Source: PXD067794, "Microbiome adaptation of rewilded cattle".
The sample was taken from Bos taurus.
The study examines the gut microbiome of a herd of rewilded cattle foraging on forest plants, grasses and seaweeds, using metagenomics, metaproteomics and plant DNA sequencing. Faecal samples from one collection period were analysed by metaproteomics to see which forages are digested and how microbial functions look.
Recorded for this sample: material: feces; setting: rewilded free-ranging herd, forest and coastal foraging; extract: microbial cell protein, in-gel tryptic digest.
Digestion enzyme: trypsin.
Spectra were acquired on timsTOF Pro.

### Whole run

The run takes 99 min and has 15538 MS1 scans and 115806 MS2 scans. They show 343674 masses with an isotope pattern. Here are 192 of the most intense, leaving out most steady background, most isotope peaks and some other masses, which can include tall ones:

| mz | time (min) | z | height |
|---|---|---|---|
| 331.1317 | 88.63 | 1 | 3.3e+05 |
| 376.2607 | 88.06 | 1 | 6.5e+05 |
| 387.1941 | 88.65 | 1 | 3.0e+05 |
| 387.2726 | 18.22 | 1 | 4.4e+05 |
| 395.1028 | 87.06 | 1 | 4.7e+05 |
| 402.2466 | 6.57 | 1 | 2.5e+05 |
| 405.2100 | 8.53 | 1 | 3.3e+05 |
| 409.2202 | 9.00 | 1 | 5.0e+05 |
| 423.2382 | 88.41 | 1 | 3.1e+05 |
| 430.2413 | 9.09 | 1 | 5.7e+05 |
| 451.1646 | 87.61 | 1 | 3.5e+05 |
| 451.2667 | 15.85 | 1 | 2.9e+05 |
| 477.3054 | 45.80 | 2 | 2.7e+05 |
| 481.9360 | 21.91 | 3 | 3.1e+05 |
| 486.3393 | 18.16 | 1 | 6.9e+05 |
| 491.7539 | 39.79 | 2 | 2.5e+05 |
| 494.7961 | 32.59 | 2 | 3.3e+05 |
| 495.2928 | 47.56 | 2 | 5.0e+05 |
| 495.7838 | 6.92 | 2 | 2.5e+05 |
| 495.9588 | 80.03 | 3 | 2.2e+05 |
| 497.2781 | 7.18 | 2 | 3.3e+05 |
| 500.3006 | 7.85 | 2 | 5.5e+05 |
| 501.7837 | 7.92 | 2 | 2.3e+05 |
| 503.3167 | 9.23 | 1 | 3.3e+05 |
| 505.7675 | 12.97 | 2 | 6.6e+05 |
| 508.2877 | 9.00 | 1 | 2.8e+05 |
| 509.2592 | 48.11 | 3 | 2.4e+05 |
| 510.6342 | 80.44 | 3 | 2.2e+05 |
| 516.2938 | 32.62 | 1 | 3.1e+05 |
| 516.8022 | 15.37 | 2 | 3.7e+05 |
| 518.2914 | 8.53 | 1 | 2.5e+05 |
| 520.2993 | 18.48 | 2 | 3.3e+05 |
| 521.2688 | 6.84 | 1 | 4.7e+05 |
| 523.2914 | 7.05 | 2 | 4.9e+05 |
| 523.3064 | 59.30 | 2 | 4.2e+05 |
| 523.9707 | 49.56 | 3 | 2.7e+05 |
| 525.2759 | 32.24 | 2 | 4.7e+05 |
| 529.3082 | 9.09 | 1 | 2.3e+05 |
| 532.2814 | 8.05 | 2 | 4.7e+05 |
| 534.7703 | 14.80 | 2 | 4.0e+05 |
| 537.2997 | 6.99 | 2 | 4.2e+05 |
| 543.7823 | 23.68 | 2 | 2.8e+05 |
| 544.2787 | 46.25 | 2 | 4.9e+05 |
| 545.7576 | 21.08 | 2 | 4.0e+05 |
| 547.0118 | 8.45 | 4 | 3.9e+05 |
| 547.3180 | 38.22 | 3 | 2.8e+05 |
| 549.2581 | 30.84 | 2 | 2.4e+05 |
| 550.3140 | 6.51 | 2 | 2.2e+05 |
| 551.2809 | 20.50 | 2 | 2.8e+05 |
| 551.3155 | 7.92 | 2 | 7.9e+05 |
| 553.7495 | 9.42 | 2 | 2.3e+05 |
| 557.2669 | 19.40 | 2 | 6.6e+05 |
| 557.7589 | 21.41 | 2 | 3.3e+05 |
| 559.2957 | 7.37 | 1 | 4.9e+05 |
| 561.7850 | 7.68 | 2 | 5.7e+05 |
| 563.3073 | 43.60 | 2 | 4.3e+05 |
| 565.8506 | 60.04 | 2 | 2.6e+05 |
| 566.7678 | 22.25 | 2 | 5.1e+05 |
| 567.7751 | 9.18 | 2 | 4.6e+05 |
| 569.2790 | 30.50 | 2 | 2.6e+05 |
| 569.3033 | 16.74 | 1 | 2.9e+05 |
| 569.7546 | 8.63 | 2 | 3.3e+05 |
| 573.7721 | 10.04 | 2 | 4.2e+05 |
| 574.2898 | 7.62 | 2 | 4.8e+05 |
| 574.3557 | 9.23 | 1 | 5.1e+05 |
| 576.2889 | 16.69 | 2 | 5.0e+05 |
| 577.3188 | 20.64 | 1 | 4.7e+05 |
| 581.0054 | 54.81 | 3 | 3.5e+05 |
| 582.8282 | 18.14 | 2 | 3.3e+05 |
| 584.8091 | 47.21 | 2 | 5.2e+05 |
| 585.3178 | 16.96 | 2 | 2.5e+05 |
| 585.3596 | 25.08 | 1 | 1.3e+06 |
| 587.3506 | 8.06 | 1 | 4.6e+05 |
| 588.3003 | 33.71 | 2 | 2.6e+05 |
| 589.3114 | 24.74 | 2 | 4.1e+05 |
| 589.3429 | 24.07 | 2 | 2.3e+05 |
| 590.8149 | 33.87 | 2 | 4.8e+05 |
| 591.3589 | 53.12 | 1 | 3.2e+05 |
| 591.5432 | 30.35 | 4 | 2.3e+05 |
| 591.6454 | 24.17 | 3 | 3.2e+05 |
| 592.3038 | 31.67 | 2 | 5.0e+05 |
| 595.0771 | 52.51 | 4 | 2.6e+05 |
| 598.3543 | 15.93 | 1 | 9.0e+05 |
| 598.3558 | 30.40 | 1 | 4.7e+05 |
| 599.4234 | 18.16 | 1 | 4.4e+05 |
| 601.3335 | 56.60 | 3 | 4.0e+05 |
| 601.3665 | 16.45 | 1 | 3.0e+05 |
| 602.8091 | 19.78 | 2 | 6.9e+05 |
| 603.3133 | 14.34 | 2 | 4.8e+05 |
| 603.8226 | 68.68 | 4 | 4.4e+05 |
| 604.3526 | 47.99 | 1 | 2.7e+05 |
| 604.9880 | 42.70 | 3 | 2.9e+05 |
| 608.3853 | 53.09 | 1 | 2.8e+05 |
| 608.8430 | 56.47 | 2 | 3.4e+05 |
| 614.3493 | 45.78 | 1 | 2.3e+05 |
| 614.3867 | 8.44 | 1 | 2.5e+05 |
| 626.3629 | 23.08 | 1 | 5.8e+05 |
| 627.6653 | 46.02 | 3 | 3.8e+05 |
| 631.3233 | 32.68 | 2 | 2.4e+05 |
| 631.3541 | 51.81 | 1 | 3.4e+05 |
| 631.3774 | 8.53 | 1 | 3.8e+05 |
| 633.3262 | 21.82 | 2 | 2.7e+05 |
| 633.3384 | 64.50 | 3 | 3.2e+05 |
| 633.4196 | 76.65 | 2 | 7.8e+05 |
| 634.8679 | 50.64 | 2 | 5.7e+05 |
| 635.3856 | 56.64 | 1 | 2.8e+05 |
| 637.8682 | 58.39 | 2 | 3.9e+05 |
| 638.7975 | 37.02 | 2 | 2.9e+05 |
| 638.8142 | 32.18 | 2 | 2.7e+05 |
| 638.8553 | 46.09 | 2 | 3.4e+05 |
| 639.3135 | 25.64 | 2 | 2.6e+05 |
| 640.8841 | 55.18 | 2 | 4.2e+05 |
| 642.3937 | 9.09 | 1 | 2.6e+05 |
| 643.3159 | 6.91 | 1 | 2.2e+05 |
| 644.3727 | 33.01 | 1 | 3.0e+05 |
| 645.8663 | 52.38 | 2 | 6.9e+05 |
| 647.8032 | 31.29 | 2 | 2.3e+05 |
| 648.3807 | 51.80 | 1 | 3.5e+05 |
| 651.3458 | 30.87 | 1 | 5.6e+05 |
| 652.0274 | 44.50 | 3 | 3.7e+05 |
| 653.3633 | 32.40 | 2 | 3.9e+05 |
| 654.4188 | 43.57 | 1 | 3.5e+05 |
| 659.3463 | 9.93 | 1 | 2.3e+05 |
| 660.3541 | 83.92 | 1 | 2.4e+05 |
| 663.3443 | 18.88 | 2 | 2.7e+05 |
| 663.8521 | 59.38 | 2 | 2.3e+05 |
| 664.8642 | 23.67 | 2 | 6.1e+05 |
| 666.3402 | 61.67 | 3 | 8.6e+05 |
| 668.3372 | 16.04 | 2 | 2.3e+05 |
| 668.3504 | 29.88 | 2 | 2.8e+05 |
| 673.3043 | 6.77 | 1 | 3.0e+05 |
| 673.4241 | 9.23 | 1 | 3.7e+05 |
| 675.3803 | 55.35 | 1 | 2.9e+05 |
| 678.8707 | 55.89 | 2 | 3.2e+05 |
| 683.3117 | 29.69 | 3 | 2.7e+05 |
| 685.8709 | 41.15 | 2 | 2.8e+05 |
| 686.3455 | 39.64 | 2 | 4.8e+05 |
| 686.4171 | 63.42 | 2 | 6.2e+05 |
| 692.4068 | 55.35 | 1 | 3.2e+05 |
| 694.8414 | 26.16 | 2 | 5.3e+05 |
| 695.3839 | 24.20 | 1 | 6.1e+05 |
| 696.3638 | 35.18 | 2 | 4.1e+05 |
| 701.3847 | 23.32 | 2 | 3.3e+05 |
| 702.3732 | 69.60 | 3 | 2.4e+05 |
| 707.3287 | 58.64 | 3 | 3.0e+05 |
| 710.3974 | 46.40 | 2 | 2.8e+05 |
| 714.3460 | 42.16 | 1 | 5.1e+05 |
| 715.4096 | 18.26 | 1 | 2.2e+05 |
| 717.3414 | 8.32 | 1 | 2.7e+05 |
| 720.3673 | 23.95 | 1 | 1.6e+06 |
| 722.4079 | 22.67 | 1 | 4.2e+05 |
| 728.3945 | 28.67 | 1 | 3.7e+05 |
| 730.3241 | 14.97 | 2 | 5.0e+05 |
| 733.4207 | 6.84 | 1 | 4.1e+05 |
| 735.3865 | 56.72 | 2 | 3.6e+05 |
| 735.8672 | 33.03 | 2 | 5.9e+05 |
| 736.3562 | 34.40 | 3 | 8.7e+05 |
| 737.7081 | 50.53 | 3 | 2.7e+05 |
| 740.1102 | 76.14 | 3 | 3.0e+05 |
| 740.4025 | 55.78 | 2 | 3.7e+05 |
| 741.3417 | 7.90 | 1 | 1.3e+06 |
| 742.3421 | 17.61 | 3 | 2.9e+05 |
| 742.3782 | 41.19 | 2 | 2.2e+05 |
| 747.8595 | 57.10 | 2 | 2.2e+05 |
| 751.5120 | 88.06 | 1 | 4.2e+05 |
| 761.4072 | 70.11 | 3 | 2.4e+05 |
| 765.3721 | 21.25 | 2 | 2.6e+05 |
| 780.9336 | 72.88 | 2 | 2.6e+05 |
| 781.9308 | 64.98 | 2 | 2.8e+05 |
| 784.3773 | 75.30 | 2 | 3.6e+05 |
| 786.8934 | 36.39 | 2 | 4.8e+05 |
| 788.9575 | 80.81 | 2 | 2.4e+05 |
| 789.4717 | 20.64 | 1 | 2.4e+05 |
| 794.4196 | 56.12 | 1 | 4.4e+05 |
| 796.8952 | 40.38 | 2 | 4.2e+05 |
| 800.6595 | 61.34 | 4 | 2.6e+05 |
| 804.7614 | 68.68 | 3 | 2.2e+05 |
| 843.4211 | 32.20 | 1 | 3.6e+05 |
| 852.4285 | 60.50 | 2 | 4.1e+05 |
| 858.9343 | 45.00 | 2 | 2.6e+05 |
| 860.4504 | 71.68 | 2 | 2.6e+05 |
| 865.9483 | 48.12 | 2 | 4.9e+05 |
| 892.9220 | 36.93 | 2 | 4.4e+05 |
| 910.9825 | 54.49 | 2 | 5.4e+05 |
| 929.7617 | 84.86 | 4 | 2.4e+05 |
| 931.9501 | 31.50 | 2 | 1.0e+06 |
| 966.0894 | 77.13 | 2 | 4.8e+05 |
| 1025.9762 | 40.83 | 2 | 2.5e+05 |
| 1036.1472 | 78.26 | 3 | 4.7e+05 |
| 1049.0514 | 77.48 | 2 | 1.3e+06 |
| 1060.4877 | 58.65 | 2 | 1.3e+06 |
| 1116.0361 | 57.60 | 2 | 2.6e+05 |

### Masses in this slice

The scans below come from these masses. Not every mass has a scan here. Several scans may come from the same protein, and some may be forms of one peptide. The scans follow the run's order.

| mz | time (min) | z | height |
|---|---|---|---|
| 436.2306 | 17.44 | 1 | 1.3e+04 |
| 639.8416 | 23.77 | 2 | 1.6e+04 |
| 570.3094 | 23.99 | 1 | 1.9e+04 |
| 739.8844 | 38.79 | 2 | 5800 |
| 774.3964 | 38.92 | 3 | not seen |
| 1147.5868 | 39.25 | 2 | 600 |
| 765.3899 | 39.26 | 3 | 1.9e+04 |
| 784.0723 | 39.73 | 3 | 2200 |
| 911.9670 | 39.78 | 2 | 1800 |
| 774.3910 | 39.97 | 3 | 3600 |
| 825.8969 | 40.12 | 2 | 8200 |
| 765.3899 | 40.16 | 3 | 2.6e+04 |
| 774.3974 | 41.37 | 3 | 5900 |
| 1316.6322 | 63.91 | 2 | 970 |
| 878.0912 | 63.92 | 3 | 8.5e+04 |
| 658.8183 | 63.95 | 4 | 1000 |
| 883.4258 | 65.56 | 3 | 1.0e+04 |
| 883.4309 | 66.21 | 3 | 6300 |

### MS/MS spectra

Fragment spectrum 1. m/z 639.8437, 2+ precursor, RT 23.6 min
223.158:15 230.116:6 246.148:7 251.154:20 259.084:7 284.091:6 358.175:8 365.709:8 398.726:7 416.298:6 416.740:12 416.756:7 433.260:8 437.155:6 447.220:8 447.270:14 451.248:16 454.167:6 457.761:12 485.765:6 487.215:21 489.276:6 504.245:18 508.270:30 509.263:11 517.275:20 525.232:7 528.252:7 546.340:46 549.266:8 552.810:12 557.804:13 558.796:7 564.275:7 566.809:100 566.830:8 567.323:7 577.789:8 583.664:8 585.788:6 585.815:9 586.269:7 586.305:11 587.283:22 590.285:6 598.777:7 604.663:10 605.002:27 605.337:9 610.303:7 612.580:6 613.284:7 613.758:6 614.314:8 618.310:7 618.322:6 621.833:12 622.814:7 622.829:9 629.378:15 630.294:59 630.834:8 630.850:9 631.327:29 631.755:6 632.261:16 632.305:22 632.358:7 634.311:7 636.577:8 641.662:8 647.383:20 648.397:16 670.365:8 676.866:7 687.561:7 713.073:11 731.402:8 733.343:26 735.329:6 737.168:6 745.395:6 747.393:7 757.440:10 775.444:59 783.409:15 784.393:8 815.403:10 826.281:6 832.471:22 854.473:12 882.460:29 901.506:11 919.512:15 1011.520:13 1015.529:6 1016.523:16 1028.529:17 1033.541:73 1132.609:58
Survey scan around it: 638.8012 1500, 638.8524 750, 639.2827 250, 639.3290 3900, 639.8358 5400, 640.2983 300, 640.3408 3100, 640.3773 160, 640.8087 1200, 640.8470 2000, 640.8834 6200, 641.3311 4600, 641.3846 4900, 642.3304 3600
Likeliest peptide: HIPVVTQGSNVQ
Est. probability: 0.99
Alternative assignments: nothing close
From: Complement C3 (C3, Q2UVX4)
Ion assignments: 566.809: b11(2+) | 1033.541: b10 | 775.444: b7 | 1132.609: b11 | 546.340: b5 | 508.270: b10-18(2+) | 631.327: precursor-17(2+) | 733.343: y7 | 632.305: y6 | 832.471: b8 | 487.215: y5-17 | 517.275: b10(2+) | 647.383: b6 | 251.154: b2 | 504.245: y5 | 1028.529: y10 | 451.248: b9-18(2+) | 1016.523: b10-17 | 629.378: b6-18 | 919.512: b9 | 223.158: a2 | 447.270: b4 | 1011.520: y10-17 | 557.804: b11-18(2+) | 416.740: b8(2+) | 901.506: b9-18 | 757.440: b7-18 | 815.403: y8-17 | 358.175: internal GSNV | 447.220: y4 | 630.834: precursor-18(2+) | 246.148: y2 | 1015.529: b10-18

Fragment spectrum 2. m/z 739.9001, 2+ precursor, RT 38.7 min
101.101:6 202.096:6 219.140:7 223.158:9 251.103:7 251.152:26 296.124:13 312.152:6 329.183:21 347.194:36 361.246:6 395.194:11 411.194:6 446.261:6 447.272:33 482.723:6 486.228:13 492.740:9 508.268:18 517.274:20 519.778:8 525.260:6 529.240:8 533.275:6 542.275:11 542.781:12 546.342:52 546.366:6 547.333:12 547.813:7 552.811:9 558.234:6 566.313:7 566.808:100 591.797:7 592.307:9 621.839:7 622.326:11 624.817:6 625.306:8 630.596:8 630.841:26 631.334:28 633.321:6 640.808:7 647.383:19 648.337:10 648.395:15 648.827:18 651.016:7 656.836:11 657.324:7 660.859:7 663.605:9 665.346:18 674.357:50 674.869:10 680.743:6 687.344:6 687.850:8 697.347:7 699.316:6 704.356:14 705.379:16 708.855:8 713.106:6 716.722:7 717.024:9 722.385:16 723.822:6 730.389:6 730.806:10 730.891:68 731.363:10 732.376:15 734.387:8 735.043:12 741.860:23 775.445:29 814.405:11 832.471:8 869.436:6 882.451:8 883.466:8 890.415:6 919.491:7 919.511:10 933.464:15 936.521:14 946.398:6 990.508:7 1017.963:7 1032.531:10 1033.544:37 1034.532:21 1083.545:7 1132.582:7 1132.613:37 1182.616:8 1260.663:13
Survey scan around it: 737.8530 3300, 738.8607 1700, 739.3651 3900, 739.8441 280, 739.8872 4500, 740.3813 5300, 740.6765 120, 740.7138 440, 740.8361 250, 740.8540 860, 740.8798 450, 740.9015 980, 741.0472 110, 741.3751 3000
Relative to scan 1, the neutral mass is about 200.11 Da heavier. Recurring here: that scan's b5, b6, b7, b8, b10, b10(2+), b11 and b11(2+). Shifted by that mass: that scan's y2 to 446.261 (y4 here), y5 to 704.356 (y7 here), y7 to 933.464 (y9 here).
Likeliest peptide: HIPVVTQGSNVQSL
Est. probability: 0.99
Alternative assignments: nothing close
From: Complement C3 (C3, Q2UVX4)
Ion assignments: 566.808: b11(2+) | 730.891: precursor-18(2+) | 546.342: b5 | 674.357: b13(2+) | 1033.544: b10 | 1132.613: b11 | 347.194: y3 | 447.272: b4 | 775.445: b7 | 630.841: b12(2+) | 251.152: b2 | 329.183: y3-18 | 517.274: b10(2+) | 647.383: b6 | 508.268: b10-18(2+) | 665.346: b13-18(2+) | 933.464: y9 | 704.356: y7 | 1260.663: b12 | 622.326: b12-17(2+) | 814.405: y8-18 | 1032.531: y10 | 223.158: a2 | 832.471: b8 | 919.491: b9 | 621.839: b12-18(2+) | 446.261: y4

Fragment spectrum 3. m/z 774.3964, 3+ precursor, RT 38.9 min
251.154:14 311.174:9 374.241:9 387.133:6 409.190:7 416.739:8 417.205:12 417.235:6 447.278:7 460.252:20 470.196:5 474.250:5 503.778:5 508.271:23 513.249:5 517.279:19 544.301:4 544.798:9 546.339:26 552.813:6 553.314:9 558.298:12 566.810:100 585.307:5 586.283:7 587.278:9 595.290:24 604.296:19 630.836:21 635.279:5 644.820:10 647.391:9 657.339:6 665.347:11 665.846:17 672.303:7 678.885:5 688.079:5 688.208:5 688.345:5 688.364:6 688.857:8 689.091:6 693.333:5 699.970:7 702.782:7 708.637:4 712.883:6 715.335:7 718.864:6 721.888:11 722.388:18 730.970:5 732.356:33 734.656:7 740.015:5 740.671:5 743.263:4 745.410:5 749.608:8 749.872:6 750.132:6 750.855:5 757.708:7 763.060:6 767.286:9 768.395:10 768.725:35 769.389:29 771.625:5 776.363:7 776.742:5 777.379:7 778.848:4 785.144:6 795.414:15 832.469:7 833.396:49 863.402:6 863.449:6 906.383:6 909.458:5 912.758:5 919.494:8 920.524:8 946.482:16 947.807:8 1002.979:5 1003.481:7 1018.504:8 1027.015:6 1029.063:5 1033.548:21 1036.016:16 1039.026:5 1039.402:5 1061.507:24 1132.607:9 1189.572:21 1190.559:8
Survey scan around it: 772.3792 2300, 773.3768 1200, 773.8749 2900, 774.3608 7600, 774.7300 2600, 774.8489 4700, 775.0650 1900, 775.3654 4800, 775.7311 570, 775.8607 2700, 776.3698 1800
Compared with scan 2, the neutral mass is about 842.38 Da heavier. Shared peaks include that scan's b6, b8, b9, b10, b10(2+), b11, b11(2+) and b12(2+). Moved by the same mass: scan 2's y3 to 1189.572 (y11 here).
Likeliest peptide: HIPVVTQGSNVQS[+27.9949]LTQDDGVAK
Est. probability: 0.90
Alternative assignments: nothing close
From: Complement C3 (C3, Q2UVX4)
Ion assignments: 566.810: b11(2+) | 833.396: y8 | 768.725: precursor-17(3+) | 732.356: y7 | 546.339: b5 | 595.290: y11(2+) | 1061.507: y10 | 508.271: b10-18(2+) | 1033.548: b10 | 630.836: b12(2+) | 1189.572: y11 | 460.252: b9(2+) | 517.279: b10(2+) | 604.296: y6 | 946.482: y9 | 1036.016: y20(2+) | 795.414: b15(2+) | 251.154: b2 | 558.298: b11-17(2+) | 417.205: y8(2+) | 768.395: precursor-18(3+) | 644.820: y12(2+) | 647.391: b6 | 1132.607: b11 | 374.241: y4 | 587.278: y6-17 | 919.494: b9 | 416.739: b8(2+) | 586.283: y6-18 | 832.469: b8 | 1003.481: b19(2+)+i | 447.278: b4 | 715.335: y7-17 | 1027.015: y20-18(2+) | 688.345: b13(2+) | 693.333: y13-17(2+) | 1002.979: b19(2+)

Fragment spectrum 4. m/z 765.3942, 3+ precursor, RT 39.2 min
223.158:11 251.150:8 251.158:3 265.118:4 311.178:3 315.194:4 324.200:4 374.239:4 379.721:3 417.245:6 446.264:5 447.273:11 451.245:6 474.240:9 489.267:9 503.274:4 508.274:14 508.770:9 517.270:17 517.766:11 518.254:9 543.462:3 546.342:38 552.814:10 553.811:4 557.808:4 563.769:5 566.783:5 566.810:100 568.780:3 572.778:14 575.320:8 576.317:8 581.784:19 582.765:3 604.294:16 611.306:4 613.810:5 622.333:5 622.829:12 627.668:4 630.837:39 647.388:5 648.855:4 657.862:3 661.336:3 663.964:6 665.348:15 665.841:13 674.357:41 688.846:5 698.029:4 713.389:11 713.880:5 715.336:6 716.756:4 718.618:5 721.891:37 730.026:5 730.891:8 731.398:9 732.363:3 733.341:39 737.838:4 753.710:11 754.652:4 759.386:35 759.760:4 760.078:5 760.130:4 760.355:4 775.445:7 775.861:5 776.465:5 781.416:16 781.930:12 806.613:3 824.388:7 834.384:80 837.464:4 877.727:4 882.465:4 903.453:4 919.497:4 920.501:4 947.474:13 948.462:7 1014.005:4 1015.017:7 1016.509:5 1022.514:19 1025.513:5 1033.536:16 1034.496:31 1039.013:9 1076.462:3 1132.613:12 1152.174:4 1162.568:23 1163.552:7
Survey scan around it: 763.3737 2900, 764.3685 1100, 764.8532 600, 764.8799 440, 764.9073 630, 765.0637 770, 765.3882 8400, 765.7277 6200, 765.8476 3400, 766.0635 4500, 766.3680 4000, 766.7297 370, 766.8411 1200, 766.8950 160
Against scan 3, the neutral mass is about 27.01 Da lighter. Recurring here: that scan's b9, b10, b10(2+), b11, b11(2+), b12(2+), y4 and y6. Shifted by that mass, divided by the ion's charge: scan 3's y10 to 1034.496, y11 to 1162.568, y11(2+) to 581.784, y20(2+) to 1022.514.
Likeliest peptide: HIPVVTQGSNVQSLTQ[+0.9840]DDGVAK
Est. probability: 0.99
Alternative assignments: nothing close
From: Complement C3 (C3, Q2UVX4)
Ion assignments: 566.810: b11(2+) | 834.384: y8 | 674.357: b13(2+) | 630.837: b12(2+) | 733.341: y7 | 546.342: b5 | 721.891: b14-18(2+) | 759.386: precursor-18(3+) | 1034.496: y10 | 1162.568: y11 | 581.784: y11(2+) | 1022.514: y20(2+) | 517.270: b10(2+) | 1033.536: b10 | 781.416: b15(2+) | 604.294: y6 | 665.348: b13-18(2+) | 508.274: b10-18(2+) | 572.778: y11-18(2+) | 947.474: y9 | 665.841: b13-17(2+) | 1132.613: b11 | 447.273: b4 | 223.158: a2 | 731.398: b14(2+)+i | 508.770: b10-17(2+) | 1039.013: b20(2+) | 474.240: y9(2+) | 489.267: y5 | 730.891: b14(2+) | 251.150: b2 | 775.445: b7 | 824.388: y16(2+) | 715.336: y7-18 | 451.245: b9-18(2+) | 622.333: b12-17(2+) | 1016.509: b10-17 | 647.388: b6 | 374.239: y4 | 324.200: b6(2+) | 557.808: b11-18(2+) | 920.501: b9+i | 919.497: b9 | 1014.005: y20-17(2+) | 315.194: b6-18(2+) | 760.355: y15(2+) | 903.453: b17(2+) | 379.721: b7-17(2+)

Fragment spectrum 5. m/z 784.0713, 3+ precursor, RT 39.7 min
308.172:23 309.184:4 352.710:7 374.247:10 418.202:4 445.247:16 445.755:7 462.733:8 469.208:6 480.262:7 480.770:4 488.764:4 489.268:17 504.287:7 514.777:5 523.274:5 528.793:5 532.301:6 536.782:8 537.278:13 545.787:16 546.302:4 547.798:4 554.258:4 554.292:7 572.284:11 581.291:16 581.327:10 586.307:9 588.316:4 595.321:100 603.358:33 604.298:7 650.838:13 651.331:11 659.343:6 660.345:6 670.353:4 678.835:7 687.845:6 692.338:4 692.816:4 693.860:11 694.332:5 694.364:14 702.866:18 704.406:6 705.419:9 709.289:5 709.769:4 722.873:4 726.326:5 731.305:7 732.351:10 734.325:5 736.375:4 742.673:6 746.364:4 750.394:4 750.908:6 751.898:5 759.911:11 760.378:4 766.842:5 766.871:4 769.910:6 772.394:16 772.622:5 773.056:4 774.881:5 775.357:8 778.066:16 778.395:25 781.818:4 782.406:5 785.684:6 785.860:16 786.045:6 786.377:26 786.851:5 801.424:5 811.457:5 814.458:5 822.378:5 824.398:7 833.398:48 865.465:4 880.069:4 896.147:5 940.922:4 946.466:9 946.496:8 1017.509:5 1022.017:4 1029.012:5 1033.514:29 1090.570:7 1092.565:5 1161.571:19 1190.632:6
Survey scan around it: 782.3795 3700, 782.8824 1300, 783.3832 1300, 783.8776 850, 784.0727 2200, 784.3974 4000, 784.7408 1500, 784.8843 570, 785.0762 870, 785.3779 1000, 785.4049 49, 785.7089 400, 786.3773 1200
Likeliest peptide: [+57.0215]-HIPVVTQGSNVQSLTQDDGVAK
Est. probability: 0.35
Alternative assignments: H[+57.0215]IPVVTQGSNVQSLTQDDGVAK (confidence 0.35); none of these (confidence 0.30)
The doubt is over which residue is modified.
From: Complement C3 (C3, Q2UVX4), if the peptide is right
Ion assignments for the first candidate: 595.321: b11(2+) | 833.398: y8 | 603.358: b5 | 1033.514: y10 | 778.395: precursor-17(3+) | 308.172: b2 | 1161.571: y11 | 702.866: b13(2+) | 489.268: y5 | 445.247: b8(2+) | 581.291: y11(2+) | 545.787: b10(2+) | 778.066: precursor-18(3+) | 694.364: b13-17(2+) | 650.838: b12-17(2+) | 537.278: b10-17(2+) | 572.284: y11-18(2+) | 693.860: b13-18(2+) | 732.351: y7 | 586.307: b11-18(2+) | 536.782: b10-18(2+) | 946.496: y9 | 352.710: b6(2+) | 678.835: y13-18(2+) | 604.298: y6 | 504.287: b4 | 1090.570: b10 | 659.343: b12(2+) | 704.406: b6 | 687.845: y13(2+) | 1017.509: b19(2+) | 801.424: b15-17(2+) | 814.458: b7-18 | 488.764: b9(2+) | 750.394: b14-18(2+) | 1022.017: y20(2+)

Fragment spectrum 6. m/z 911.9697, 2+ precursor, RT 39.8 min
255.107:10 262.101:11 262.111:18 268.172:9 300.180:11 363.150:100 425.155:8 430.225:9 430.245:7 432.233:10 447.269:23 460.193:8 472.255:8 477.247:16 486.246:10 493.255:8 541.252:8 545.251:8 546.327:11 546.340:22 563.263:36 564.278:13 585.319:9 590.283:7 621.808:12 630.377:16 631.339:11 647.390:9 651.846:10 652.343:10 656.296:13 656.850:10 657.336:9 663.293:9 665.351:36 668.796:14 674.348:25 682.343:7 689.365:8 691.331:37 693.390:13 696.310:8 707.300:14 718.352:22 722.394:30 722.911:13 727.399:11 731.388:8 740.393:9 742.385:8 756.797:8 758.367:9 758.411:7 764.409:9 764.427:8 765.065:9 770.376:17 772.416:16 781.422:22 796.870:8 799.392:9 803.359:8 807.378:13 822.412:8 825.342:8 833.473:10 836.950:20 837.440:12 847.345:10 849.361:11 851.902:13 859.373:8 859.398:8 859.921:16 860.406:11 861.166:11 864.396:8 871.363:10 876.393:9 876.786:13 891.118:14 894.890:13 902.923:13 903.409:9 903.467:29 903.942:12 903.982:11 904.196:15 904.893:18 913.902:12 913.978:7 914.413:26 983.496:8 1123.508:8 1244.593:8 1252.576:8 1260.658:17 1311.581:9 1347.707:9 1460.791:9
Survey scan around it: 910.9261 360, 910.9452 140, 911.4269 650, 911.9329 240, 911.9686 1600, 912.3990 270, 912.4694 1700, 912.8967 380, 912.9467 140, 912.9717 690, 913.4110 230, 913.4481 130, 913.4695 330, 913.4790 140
Compared with scan 2, this peptide measures about 344.14 Da heavier. Shared peaks include scan 2's b4, b5, b6, b12 and b13(2+). Moved by the same mass: that scan's y3 to 691.331 (y6 here).
Likeliest peptide: HIPVVTQGSNVQSLTQD
Est. probability: 0.99
Alternative assignments: nothing close
From: Complement C3 (C3, Q2UVX4)
Ion assignments: 363.150: y3 | 691.331: y6 | 563.263: y5 | 665.351: b13-18(2+) | 722.394: b14-17(2+) | 903.467: precursor-17(2+) | 674.348: b13(2+) | 447.269: b4 | 781.422: b15(2+) | 546.340: b5 | 836.950: b16-17(2+) | 1260.658: b12 | 772.416: b15-18(2+) | 262.101: y2 | 647.390: b6 | 1347.707: b13 | 1460.791: b14 | 545.251: y5-18 | 758.411: b7-17

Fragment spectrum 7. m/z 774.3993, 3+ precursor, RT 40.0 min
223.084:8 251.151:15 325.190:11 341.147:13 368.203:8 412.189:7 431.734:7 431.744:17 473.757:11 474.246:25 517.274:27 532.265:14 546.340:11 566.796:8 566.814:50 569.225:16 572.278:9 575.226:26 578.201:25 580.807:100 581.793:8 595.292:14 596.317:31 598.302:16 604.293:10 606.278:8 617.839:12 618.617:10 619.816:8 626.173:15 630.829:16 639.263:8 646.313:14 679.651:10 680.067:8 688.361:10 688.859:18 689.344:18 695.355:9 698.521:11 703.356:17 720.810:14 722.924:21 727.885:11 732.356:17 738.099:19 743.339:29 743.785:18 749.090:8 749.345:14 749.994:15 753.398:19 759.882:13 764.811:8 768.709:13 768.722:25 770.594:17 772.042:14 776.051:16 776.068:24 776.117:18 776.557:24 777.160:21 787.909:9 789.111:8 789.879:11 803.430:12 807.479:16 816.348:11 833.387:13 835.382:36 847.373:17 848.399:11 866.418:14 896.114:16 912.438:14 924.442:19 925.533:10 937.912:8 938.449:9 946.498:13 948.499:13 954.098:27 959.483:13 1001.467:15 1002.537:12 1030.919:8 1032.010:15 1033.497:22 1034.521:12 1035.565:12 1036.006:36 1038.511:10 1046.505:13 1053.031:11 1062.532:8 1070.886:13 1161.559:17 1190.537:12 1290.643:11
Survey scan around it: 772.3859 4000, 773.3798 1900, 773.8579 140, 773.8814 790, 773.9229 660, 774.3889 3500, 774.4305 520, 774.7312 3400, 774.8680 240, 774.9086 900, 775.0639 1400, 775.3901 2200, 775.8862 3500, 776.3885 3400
Same precursor as scan 3. A modification may sit on another residue here, which would move the fragments between the two sites. The peaks in common include scan 3's b2, b5, b13(2+), y6, y7, y8, y9 and y20(2+).
Likeliest peptide: HIPVVT[+27.9949]QGSNVQSLTQDDGVAK
Est. probability: 0.55
Alternative assignments: HIPVVTQGS[+27.9949]NVQSLTQDDGVAK (confidence 0.25); HIPVVTQGSNVQS[+27.9949]LTQDDGVAK (confidence 0.10); none of these (confidence 0.10)
The doubt is over which residue is modified.
From: Complement C3 (C3, Q2UVX4)
Ion assignments for the first candidate: 580.807: b11(2+) | 1036.006: y20(2+) | 474.246: b9(2+) | 768.722: precursor-17(3+) | 1033.497: y10 | 732.356: y7 | 1161.559: y11 | 630.829: y12(2+) | 251.151: b2 | 759.882: y15(2+) | 946.498: y9 | 833.387: y8 | 803.430: b7 | 546.340: b5 | 604.293: y6 | 688.361: b13(2+) | 572.278: y11-18(2+)

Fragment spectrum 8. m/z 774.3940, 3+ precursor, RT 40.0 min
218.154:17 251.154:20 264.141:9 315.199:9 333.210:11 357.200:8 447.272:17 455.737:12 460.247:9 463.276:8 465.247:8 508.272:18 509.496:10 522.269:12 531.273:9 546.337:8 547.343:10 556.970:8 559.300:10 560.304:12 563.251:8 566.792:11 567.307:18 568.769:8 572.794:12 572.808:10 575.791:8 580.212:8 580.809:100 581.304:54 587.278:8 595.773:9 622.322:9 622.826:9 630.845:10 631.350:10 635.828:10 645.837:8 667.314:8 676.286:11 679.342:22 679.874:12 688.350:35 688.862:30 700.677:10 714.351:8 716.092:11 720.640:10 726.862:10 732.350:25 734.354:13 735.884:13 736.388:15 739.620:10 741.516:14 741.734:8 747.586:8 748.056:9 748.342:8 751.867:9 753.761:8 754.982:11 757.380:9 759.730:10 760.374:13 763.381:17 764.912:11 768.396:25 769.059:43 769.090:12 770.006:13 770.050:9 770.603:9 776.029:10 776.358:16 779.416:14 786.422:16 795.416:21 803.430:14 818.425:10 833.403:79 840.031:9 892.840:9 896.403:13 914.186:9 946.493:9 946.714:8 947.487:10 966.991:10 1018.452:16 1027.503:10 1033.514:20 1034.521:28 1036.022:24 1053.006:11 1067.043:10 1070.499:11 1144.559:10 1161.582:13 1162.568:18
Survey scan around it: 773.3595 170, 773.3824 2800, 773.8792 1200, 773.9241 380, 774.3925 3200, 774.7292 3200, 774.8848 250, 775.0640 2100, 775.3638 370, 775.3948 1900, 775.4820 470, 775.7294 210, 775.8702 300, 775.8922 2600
Same precursor as scan 3. A modification may sit on another residue here, which would move the fragments between the two sites. Shared peaks include scan 3's b4, b5, b13(2+), b15(2+), y7, y8, y9 and y20(2+).
Likeliest peptide: HIPVVT[+27.9949]QGSNVQSLTQDDGVAK
Est. probability: 0.70
Alternative assignments: HIPVVTQGS[+27.9949]NVQSLTQDDGVAK (confidence 0.20)
The doubt is over which residue is modified.
From: Complement C3 (C3, Q2UVX4)
Ion assignments for the first candidate: 580.809: b11(2+) | 833.403: y8 | 688.350: b13(2+) | 768.396: precursor-18(3+) | 732.350: y7 | 1036.022: y20(2+) | 679.342: b13-18(2+) | 795.416: b15(2+) | 251.154: b2 | 1033.514: y10 | 218.154: y2 | 447.272: b4 | 786.422: b7-17 | 736.388: b14-17(2+) | 803.430: b7 | 735.884: b14-18(2+) | 1161.582: y11 | 522.269: b10-18(2+) | 1144.559: y11-17 | 947.487: b9 | 1027.503: y20-17(2+) | 635.828: b12-18(2+) | 622.826: y12-17(2+)+i | 946.493: y9 | 531.273: b10(2+) | 622.322: y12-17(2+) | 465.247: b9-18(2+) | 546.337: b5 | 714.351: y7-18 | 587.278: y6-17

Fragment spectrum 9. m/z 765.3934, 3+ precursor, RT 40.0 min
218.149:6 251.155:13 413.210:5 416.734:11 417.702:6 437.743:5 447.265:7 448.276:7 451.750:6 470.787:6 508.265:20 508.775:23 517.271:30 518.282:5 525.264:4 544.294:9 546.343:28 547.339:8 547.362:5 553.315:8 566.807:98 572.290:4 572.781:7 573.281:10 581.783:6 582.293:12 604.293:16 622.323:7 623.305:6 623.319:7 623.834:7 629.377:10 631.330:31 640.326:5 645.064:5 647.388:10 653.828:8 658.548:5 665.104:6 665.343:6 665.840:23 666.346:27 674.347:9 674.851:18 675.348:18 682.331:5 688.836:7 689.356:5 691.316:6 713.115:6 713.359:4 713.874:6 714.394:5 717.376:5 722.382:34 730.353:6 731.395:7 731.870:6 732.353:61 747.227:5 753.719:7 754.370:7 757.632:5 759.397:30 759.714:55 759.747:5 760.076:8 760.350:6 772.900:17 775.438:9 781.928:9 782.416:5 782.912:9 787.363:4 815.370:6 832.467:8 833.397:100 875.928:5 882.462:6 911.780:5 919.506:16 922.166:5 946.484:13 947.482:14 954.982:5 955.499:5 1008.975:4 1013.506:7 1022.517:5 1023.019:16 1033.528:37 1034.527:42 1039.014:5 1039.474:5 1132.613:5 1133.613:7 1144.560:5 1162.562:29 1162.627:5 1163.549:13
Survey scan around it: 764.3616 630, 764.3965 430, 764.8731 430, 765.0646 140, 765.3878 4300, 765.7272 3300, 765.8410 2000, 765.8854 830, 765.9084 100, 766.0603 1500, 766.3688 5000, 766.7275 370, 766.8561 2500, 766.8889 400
The same precursor as scan 4. A modification may sit on another residue here, which would move the fragments between the two sites. The peaks in common include that scan's b11, b11(2+), b20(2+), y6, y11, y11(2+), y15(2+) and y20(2+).
Likeliest peptide: HIPVVTQGSNVQ[+0.9840]SLTQDDGVAK
Est. probability: 0.90
Alternative assignments: HIPVVTQGSN[+0.9840]VQSLTQDDGVAK (confidence 0.05)
The doubt is over which residue is modified.
From: Complement C3 (C3, Q2UVX4)
Ion assignments for the first candidate: 833.397: y8 | 566.807: b11(2+) | 732.353: y7 | 759.714: precursor-17(3+) | 1034.527: b10+i | 1033.528: b10 | 722.382: b14-18(2+) | 631.330: b12(2+) | 517.271: b10(2+) | 759.397: precursor-18(3+) | 1162.562: y11 | 546.343: b5 | 666.346: b13-18(2+)+i | 665.840: b13-18(2+) | 508.265: b10-18(2+) | 675.348: b13(2+)+i | 674.851: b13(2+) | 772.900: b15-18(2+) | 604.293: y6 | 919.506: b9 | 947.482: y9+i | 946.484: y9 | 251.155: b2 | 416.734: b8(2+) | 647.388: b6 | 629.377: b6-18 | 781.928: b15(2+) | 775.438: b7 | 832.467: b8 | 731.395: b14(2+) | 447.265: b4 | 622.323: b12-18(2+) | 1013.506: y20-18(2+) | 1133.613: b11+i | 572.781: y11-18(2+) | 581.783: y11(2+) | 218.149: y2 | 760.350: y15(2+) | 1039.014: b20(2+) | 1132.613: b11 | 1022.517: y20(2+) | 1144.560: y11-18

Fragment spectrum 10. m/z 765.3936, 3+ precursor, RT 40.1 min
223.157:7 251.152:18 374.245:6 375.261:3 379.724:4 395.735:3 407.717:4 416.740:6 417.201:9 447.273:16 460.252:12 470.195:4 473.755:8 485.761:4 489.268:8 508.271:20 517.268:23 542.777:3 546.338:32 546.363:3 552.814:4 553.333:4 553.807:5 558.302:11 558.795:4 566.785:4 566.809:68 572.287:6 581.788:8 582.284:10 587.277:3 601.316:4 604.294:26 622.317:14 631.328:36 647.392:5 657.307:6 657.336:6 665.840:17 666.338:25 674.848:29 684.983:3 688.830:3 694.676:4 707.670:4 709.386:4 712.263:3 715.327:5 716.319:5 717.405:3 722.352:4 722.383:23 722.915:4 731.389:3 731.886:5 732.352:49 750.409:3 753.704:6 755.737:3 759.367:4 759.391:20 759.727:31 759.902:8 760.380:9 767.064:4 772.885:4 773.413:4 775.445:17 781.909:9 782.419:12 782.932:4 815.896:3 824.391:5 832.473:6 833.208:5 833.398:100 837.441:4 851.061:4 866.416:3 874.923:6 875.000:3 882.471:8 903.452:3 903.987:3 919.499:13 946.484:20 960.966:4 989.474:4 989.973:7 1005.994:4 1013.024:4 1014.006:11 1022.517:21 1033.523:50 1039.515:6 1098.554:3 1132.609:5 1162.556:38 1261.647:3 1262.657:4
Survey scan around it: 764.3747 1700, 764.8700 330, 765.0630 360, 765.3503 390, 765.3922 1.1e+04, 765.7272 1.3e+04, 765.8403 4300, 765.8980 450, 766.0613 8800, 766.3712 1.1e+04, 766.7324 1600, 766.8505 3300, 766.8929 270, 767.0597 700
The same precursor as scan 9 and at about the same time. Recurring here: scan 9's b14(2+), y6, y7, y8, y9, y11, y11(2+) and y20(2+).
Likeliest peptide: HIPVVTQGSNVQ[+0.9840]SLTQDDGVAK
Est. probability: 0.99
Alternative assignments: nothing close
From: Complement C3 (C3, Q2UVX4)
Ion assignments: 833.398: y8 | 566.809: b11(2+) | 1033.523: b10 | 732.352: y7 | 1162.556: y11 | 631.328: b12(2+) | 546.338: b5 | 759.727: precursor-17(3+) | 674.848: b13(2+) | 604.294: y6 | 666.338: b13-17(2+) | 722.383: b14-18(2+) | 517.268: b10(2+) | 1022.517: y20(2+) | 508.271: b10-18(2+) | 946.484: y9 | 759.391: precursor-18(3+) | 251.152: b2 | 665.840: b13-18(2+) | 775.445: b7 | 447.273: b4 | 622.317: b12-18(2+) | 919.499: b9 | 460.252: b9(2+) | 558.302: b11-17(2+) | 1014.006: y20-17(2+) | 582.284: y11(2+)+i | 760.380: y15(2+) | 781.909: b15(2+) | 417.201: y8(2+) | 489.268: y5 | 581.788: y11(2+) | 989.973: b19(2+)+i | 223.157: a2 | 832.473: b8 | 374.245: y4 | 416.740: b8(2+) | 874.923: y17(2+) | 1132.609: b11 | 715.327: y7-17 | 824.391: y16(2+) | 647.392: b6 | 960.966: b18(2+) | 989.474: b19(2+) | 773.413: b15-17(2+) | 837.441: b16-17(2+) | 1262.657: b12+i | 903.452: b17(2+) | 866.416: y17-17(2+) | 1261.647: b12 | 587.277: y6-17 | 815.896: y16-17(2+) | 731.389: b14(2+)

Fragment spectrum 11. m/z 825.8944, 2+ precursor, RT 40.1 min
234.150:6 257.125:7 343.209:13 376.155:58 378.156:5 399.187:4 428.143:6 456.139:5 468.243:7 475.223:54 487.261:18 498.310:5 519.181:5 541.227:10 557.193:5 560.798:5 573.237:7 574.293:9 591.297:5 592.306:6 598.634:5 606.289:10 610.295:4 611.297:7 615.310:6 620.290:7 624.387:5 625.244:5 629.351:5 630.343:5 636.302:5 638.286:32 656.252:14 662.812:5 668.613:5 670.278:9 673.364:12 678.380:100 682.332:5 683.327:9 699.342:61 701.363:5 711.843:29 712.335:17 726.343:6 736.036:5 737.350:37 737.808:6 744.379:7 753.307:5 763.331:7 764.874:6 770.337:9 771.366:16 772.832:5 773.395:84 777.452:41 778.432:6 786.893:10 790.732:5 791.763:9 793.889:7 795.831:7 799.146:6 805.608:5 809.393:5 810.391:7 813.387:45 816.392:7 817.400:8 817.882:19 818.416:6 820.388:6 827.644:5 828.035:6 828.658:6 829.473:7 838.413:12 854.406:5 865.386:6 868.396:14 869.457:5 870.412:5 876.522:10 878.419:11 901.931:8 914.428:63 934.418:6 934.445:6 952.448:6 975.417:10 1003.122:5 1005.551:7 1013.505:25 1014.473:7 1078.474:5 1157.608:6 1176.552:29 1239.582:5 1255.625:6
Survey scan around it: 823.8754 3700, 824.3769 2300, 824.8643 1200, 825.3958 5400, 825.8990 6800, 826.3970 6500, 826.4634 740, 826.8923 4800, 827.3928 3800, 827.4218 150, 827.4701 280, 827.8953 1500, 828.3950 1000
Likeliest peptide: DLM[+15.9949]VYVTNPDGSPAR
Est. probability: 0.99
Alternative assignments: nothing close
From: Complement C3 (C3, Q2UVX4)
Ion assignments: 914.428: y9 | 699.342: y7 | 376.155: b3 | 475.223: b4 | 813.387: y8 | 737.350: b6 | 638.286: b5 | 711.843: y13(2+) | 1176.552: y11 | 1013.505: y10 | 487.261: y5 | 343.209: y3 | 838.413: b7 | 820.388: b7-18 | 952.448: b8 | 934.445: b8-18 | 610.295: a5

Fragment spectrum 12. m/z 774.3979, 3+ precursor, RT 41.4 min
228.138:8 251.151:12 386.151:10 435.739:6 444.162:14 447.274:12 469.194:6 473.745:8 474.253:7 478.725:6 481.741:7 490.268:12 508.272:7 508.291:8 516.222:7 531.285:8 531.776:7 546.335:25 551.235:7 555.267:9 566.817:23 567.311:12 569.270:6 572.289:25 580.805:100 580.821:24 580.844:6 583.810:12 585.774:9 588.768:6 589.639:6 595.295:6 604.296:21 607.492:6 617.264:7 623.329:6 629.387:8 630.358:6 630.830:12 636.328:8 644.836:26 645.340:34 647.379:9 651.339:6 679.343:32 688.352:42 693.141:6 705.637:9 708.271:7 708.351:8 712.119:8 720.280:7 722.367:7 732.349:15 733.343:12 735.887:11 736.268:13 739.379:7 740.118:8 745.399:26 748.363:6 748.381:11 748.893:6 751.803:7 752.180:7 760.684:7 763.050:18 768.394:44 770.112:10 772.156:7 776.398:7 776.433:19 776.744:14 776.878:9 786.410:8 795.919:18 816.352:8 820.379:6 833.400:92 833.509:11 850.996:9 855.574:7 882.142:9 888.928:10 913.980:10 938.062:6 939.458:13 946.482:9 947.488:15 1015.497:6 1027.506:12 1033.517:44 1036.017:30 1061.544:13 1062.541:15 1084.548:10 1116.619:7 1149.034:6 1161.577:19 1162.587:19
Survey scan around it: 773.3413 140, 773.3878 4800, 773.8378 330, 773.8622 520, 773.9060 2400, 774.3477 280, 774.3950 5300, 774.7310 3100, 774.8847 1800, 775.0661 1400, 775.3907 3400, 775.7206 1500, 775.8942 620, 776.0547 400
Same precursor as scan 3, but 2 min later. A modification may sit on another residue here, which would move the fragments between the two sites. Shared peaks include that scan's b5, b6, b13(2+), y6, y7, y8, y9 and y20(2+).
Likeliest peptide: HIPVVTQGS[+27.9949]NVQSLTQDDGVAK
Est. probability: 0.80
Alternative assignments: none of these (confidence 0.20)
From: Complement C3 (C3, Q2UVX4), if the peptide is right
Ion assignments: 580.805: b11(2+) | 833.400: y8 | 768.394: precursor-18(3+) | 1033.517: y10 | 688.352: b13(2+) | 645.340: b12(2+)+i | 679.343: b13-18(2+) | 1036.017: y20(2+) | 644.836: b12(2+) | 572.289: b11-17(2+) | 546.335: b5 | 604.296: y6 | 1162.587: y11+i | 1161.577: y11 | 1062.541: b10+i | 947.488: b9 | 732.349: y7 | 1061.544: b10 | 251.151: b2 | 1027.506: y20-17(2+) | 447.274: b4 | 630.830: y12(2+) | 735.887: b14-18(2+) | 647.379: b6 | 946.482: y9 | 473.745: y9(2+) | 629.387: b6-18 | 786.410: b15-18(2+) | 636.328: b12-17(2+) | 474.253: b9(2+) | 1015.497: y10-18

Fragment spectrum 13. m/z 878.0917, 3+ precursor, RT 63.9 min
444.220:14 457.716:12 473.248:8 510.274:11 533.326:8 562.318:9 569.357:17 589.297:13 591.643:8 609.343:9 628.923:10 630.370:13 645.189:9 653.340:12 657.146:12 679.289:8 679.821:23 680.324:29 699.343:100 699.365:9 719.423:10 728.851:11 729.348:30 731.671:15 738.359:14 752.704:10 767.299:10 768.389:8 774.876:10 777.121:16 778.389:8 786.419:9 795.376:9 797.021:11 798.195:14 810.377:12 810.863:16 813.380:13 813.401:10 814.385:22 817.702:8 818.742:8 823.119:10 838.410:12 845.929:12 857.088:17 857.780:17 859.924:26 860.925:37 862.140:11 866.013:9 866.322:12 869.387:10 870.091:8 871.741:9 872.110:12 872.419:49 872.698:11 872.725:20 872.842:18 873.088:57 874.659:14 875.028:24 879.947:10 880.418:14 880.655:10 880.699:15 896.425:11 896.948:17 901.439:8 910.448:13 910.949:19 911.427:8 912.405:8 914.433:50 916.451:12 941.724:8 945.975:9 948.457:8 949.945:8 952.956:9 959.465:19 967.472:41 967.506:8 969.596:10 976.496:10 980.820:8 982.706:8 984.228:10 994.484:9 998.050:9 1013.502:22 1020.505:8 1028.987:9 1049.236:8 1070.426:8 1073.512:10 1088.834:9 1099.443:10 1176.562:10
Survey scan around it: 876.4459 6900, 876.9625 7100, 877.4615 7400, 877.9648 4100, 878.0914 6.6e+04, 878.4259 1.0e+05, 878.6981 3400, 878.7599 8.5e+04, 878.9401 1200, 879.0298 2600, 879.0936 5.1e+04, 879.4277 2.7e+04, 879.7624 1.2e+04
Relative to scan 11, the neutral mass is about 981.48 Da heavier. Recurring here: scan 11's y7, y8, y9, y10 and y11.
Likeliest peptide: FFKPAM[+15.9949]PFDLM[+15.9949]VYVTNPDGSPAR
Est. probability: 0.90
Alternative assignments: nothing close
From: Complement C3 (C3, Q2UVX4)
Ion assignments: 699.343: y7 | 914.433: y9 | 872.419: precursor-17(3+) | 967.472: b16(2+) | 859.924: b14(2+) | 1013.502: y10 | 910.949: b15(2+)+i | 738.359: b6 | 813.380: y8 | 910.448: b15(2+) | 810.377: b13(2+) | 457.716: y9(2+) | 728.851: b12(2+) | 896.425: y9-18 | 1073.512: b18(2+) | 1176.562: y11 | 795.376: y8-18 | 768.389: y14(2+) | 901.439: b15-18(2+)

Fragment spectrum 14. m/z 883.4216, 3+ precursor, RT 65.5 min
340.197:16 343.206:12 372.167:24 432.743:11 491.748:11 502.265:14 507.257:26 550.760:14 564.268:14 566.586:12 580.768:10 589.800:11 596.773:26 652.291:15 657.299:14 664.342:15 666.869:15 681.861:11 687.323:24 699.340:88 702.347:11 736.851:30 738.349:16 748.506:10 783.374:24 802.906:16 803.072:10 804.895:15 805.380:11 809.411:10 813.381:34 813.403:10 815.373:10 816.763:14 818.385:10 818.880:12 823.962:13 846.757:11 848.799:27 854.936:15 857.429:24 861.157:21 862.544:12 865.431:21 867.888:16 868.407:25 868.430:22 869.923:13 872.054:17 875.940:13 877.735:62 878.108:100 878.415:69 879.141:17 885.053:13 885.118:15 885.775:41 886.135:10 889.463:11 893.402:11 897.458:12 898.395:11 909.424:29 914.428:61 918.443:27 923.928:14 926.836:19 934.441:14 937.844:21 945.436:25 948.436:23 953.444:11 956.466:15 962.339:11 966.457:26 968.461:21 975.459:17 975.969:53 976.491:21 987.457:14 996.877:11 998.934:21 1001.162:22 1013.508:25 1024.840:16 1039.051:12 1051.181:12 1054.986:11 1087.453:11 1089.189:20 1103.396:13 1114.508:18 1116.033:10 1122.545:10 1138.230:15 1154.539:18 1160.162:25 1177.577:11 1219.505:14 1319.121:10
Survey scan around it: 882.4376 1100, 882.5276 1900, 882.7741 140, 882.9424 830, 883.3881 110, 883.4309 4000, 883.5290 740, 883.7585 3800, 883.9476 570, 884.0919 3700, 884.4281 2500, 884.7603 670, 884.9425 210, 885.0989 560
Likeliest peptide: FFKPAM[+15.9949]PFDLM[+31.9898]VYVTNPDGSPAR
Est. probability: 0.35
Alternative assignments: none of these (confidence 0.65)
From: Complement C3 (C3, Q2UVX4), if the peptide is right
Ion assignments: 699.340: y7 | 877.735: precursor-17(3+) | 914.428: y9 | 813.381: y8 | 736.851: b12(2+) | 909.424: b15-18(2+) | 918.443: b15(2+) | 507.257: y10(2+) | 966.457: b16-18(2+) | 1013.508: y10 | 687.323: b11(2+) | 975.459: b16(2+) | 343.206: y3 | 818.880: b13(2+)+i | 1177.577: y21(2+) | 491.748: b8(2+) | 818.385: b13(2+)

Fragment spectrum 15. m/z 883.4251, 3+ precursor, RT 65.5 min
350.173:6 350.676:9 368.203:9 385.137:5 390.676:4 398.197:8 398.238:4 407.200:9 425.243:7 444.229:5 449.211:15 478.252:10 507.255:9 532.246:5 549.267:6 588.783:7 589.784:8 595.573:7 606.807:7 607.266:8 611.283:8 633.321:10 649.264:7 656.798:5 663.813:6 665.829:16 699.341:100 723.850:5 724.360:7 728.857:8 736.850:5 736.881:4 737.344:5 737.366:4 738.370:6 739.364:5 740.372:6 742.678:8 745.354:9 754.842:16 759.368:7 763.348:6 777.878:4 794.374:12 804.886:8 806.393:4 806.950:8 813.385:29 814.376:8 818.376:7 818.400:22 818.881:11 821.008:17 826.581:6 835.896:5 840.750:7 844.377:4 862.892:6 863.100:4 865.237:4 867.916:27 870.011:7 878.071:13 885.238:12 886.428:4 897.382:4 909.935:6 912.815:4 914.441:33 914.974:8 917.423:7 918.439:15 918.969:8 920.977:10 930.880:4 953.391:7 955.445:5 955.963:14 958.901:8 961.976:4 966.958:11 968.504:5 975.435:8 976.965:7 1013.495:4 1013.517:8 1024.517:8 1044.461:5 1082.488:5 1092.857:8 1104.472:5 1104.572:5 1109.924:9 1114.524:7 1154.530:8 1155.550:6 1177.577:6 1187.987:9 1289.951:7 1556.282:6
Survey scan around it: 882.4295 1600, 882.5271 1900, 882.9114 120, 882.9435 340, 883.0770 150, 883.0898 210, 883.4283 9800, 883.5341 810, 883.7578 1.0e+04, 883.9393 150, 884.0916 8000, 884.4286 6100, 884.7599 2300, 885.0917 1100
Likeliest peptide: FFKPAM[+15.9949]PFDLM[+31.9898]VYVTNPDGSPAR
Est. probability: 0.35
Alternative assignments: none of these (confidence 0.65)
From: Complement C3 (C3, Q2UVX4), if the peptide is right
Ion assignments: 699.341: y7 | 914.441: y9 | 813.385: y8 | 867.916: b14(2+) | 818.400: b7-17 | 918.439: b15(2+) | 449.211: y9-17(2+) | 955.963: y17(2+) | 818.881: b13(2+)+i | 966.958: b16-17(2+) | 407.200: y8(2+) | 507.255: y10(2+) | 398.197: y8-18(2+) | 742.678: y20(3+) | 588.783: y11(2+) | 818.376: b13(2+) | 1177.577: y21(2+) | 350.173: y7(2+) | 909.935: b15-17(2+) | 549.267: b9(2+) | 738.370: b6 | 444.229: internal KPAM[+15.9949] | 736.850: b12(2+) | 1013.495: y10

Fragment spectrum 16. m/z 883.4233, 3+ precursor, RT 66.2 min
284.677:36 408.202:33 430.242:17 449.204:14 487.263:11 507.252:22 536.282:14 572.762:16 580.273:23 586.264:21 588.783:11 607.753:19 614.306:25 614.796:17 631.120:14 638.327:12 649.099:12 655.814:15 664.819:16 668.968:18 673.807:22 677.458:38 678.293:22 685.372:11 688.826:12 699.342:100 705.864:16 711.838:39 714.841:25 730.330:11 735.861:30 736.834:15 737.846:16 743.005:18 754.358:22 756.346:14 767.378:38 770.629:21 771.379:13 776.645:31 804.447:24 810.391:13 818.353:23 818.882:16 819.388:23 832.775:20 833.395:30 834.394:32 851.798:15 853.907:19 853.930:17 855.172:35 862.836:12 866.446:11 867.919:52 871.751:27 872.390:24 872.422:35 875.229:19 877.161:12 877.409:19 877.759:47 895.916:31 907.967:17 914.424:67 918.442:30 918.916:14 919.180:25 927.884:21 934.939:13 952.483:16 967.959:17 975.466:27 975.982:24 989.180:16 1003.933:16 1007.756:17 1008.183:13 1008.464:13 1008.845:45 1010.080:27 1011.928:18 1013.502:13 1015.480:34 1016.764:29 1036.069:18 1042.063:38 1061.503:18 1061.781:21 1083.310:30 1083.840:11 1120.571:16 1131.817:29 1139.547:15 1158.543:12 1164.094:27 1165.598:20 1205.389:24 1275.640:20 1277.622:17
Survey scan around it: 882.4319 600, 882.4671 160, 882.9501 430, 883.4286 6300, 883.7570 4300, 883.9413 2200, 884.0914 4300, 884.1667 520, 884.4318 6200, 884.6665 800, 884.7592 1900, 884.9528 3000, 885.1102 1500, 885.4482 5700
Likeliest peptide: FFKPAM[+31.9898]PFDLM[+15.9949]VYVTNPDGSPAR
Est. probability: 0.35
Alternative assignments: none of these (confidence 0.65)
From: Complement C3 (C3, Q2UVX4), if the peptide is right
Ion assignments: 699.342: y7 | 914.424: y9 | 867.919: b14(2+) | 877.759: precursor-17(3+) | 711.838: y13(2+) | 1015.480: b17-17(2+) | 834.394: b7-17 | 833.395: b7-18 | 918.442: b15(2+) | 975.466: b16(2+) | 580.273: y11-17(2+) | 507.252: y10(2+) | 754.358: b6 | 1275.640: y12 | 877.409: precursor-18(3+) | 430.242: y4 | 449.204: y9-17(2+) | 1013.502: y10 | 638.327: y12(2+) | 1158.543: y11-18 | 487.263: y5 | 588.783: y11(2+)

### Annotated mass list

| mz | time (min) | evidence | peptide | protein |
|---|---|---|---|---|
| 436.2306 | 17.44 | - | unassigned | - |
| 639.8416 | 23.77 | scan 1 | HIPVVTQGSNVQ | C3 |
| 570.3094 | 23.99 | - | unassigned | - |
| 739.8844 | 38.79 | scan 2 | HIPVVTQGSNVQSL | C3 |
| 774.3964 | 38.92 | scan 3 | HIPVVTQGSNVQS[+27.9949]LTQDDGVAK | C3 |
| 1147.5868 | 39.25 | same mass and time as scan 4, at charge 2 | HIPVVTQGSNVQSLTQ[+0.9840]DDGVAK | C3 |
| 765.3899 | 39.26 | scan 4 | HIPVVTQGSNVQSLTQ[+0.9840]DDGVAK | C3 |
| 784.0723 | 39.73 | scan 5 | [+57.0215]-HIPVVTQGSNVQSLTQDDGVAK (only a guess) | C3, if the peptide is right |
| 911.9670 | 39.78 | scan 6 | HIPVVTQGSNVQSLTQD | C3 |
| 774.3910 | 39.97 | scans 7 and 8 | HIPVVT[+27.9949]QGSNVQSLTQDDGVAK (site uncertain) | C3 |
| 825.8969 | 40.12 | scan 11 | DLM[+15.9949]VYVTNPDGSPAR | C3 |
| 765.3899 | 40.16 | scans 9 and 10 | HIPVVTQGSNVQ[+0.9840]SLTQDDGVAK | C3 |
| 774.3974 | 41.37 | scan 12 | HIPVVTQGS[+27.9949]NVQSLTQDDGVAK (uncertain) | C3, if the peptide is right |
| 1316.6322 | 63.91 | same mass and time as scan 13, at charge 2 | FFKPAM[+15.9949]PFDLM[+15.9949]VYVTNPDGSPAR | C3 |
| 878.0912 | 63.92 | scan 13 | FFKPAM[+15.9949]PFDLM[+15.9949]VYVTNPDGSPAR | C3 |
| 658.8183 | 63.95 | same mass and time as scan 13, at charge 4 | FFKPAM[+15.9949]PFDLM[+15.9949]VYVTNPDGSPAR | C3 |
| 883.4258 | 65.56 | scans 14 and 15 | FFKPAM[+15.9949]PFDLM[+31.9898]VYVTNPDGSPAR (only a guess) | C3, if the peptide is right |
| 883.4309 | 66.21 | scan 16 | FFKPAM[+31.9898]PFDLM[+15.9949]VYVTNPDGSPAR (only a guess) | C3, if the peptide is right |

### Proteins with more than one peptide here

- Scans 1, 2, 3, 4, 6, 7, 8, 9, 10, 11 and 13: 6 peptides of Complement C3 (C3, Q2UVX4). These scans cover residues 362-406 of its 1661 residues. Scans 5, 12, 14, 15 and 16 may belong here too.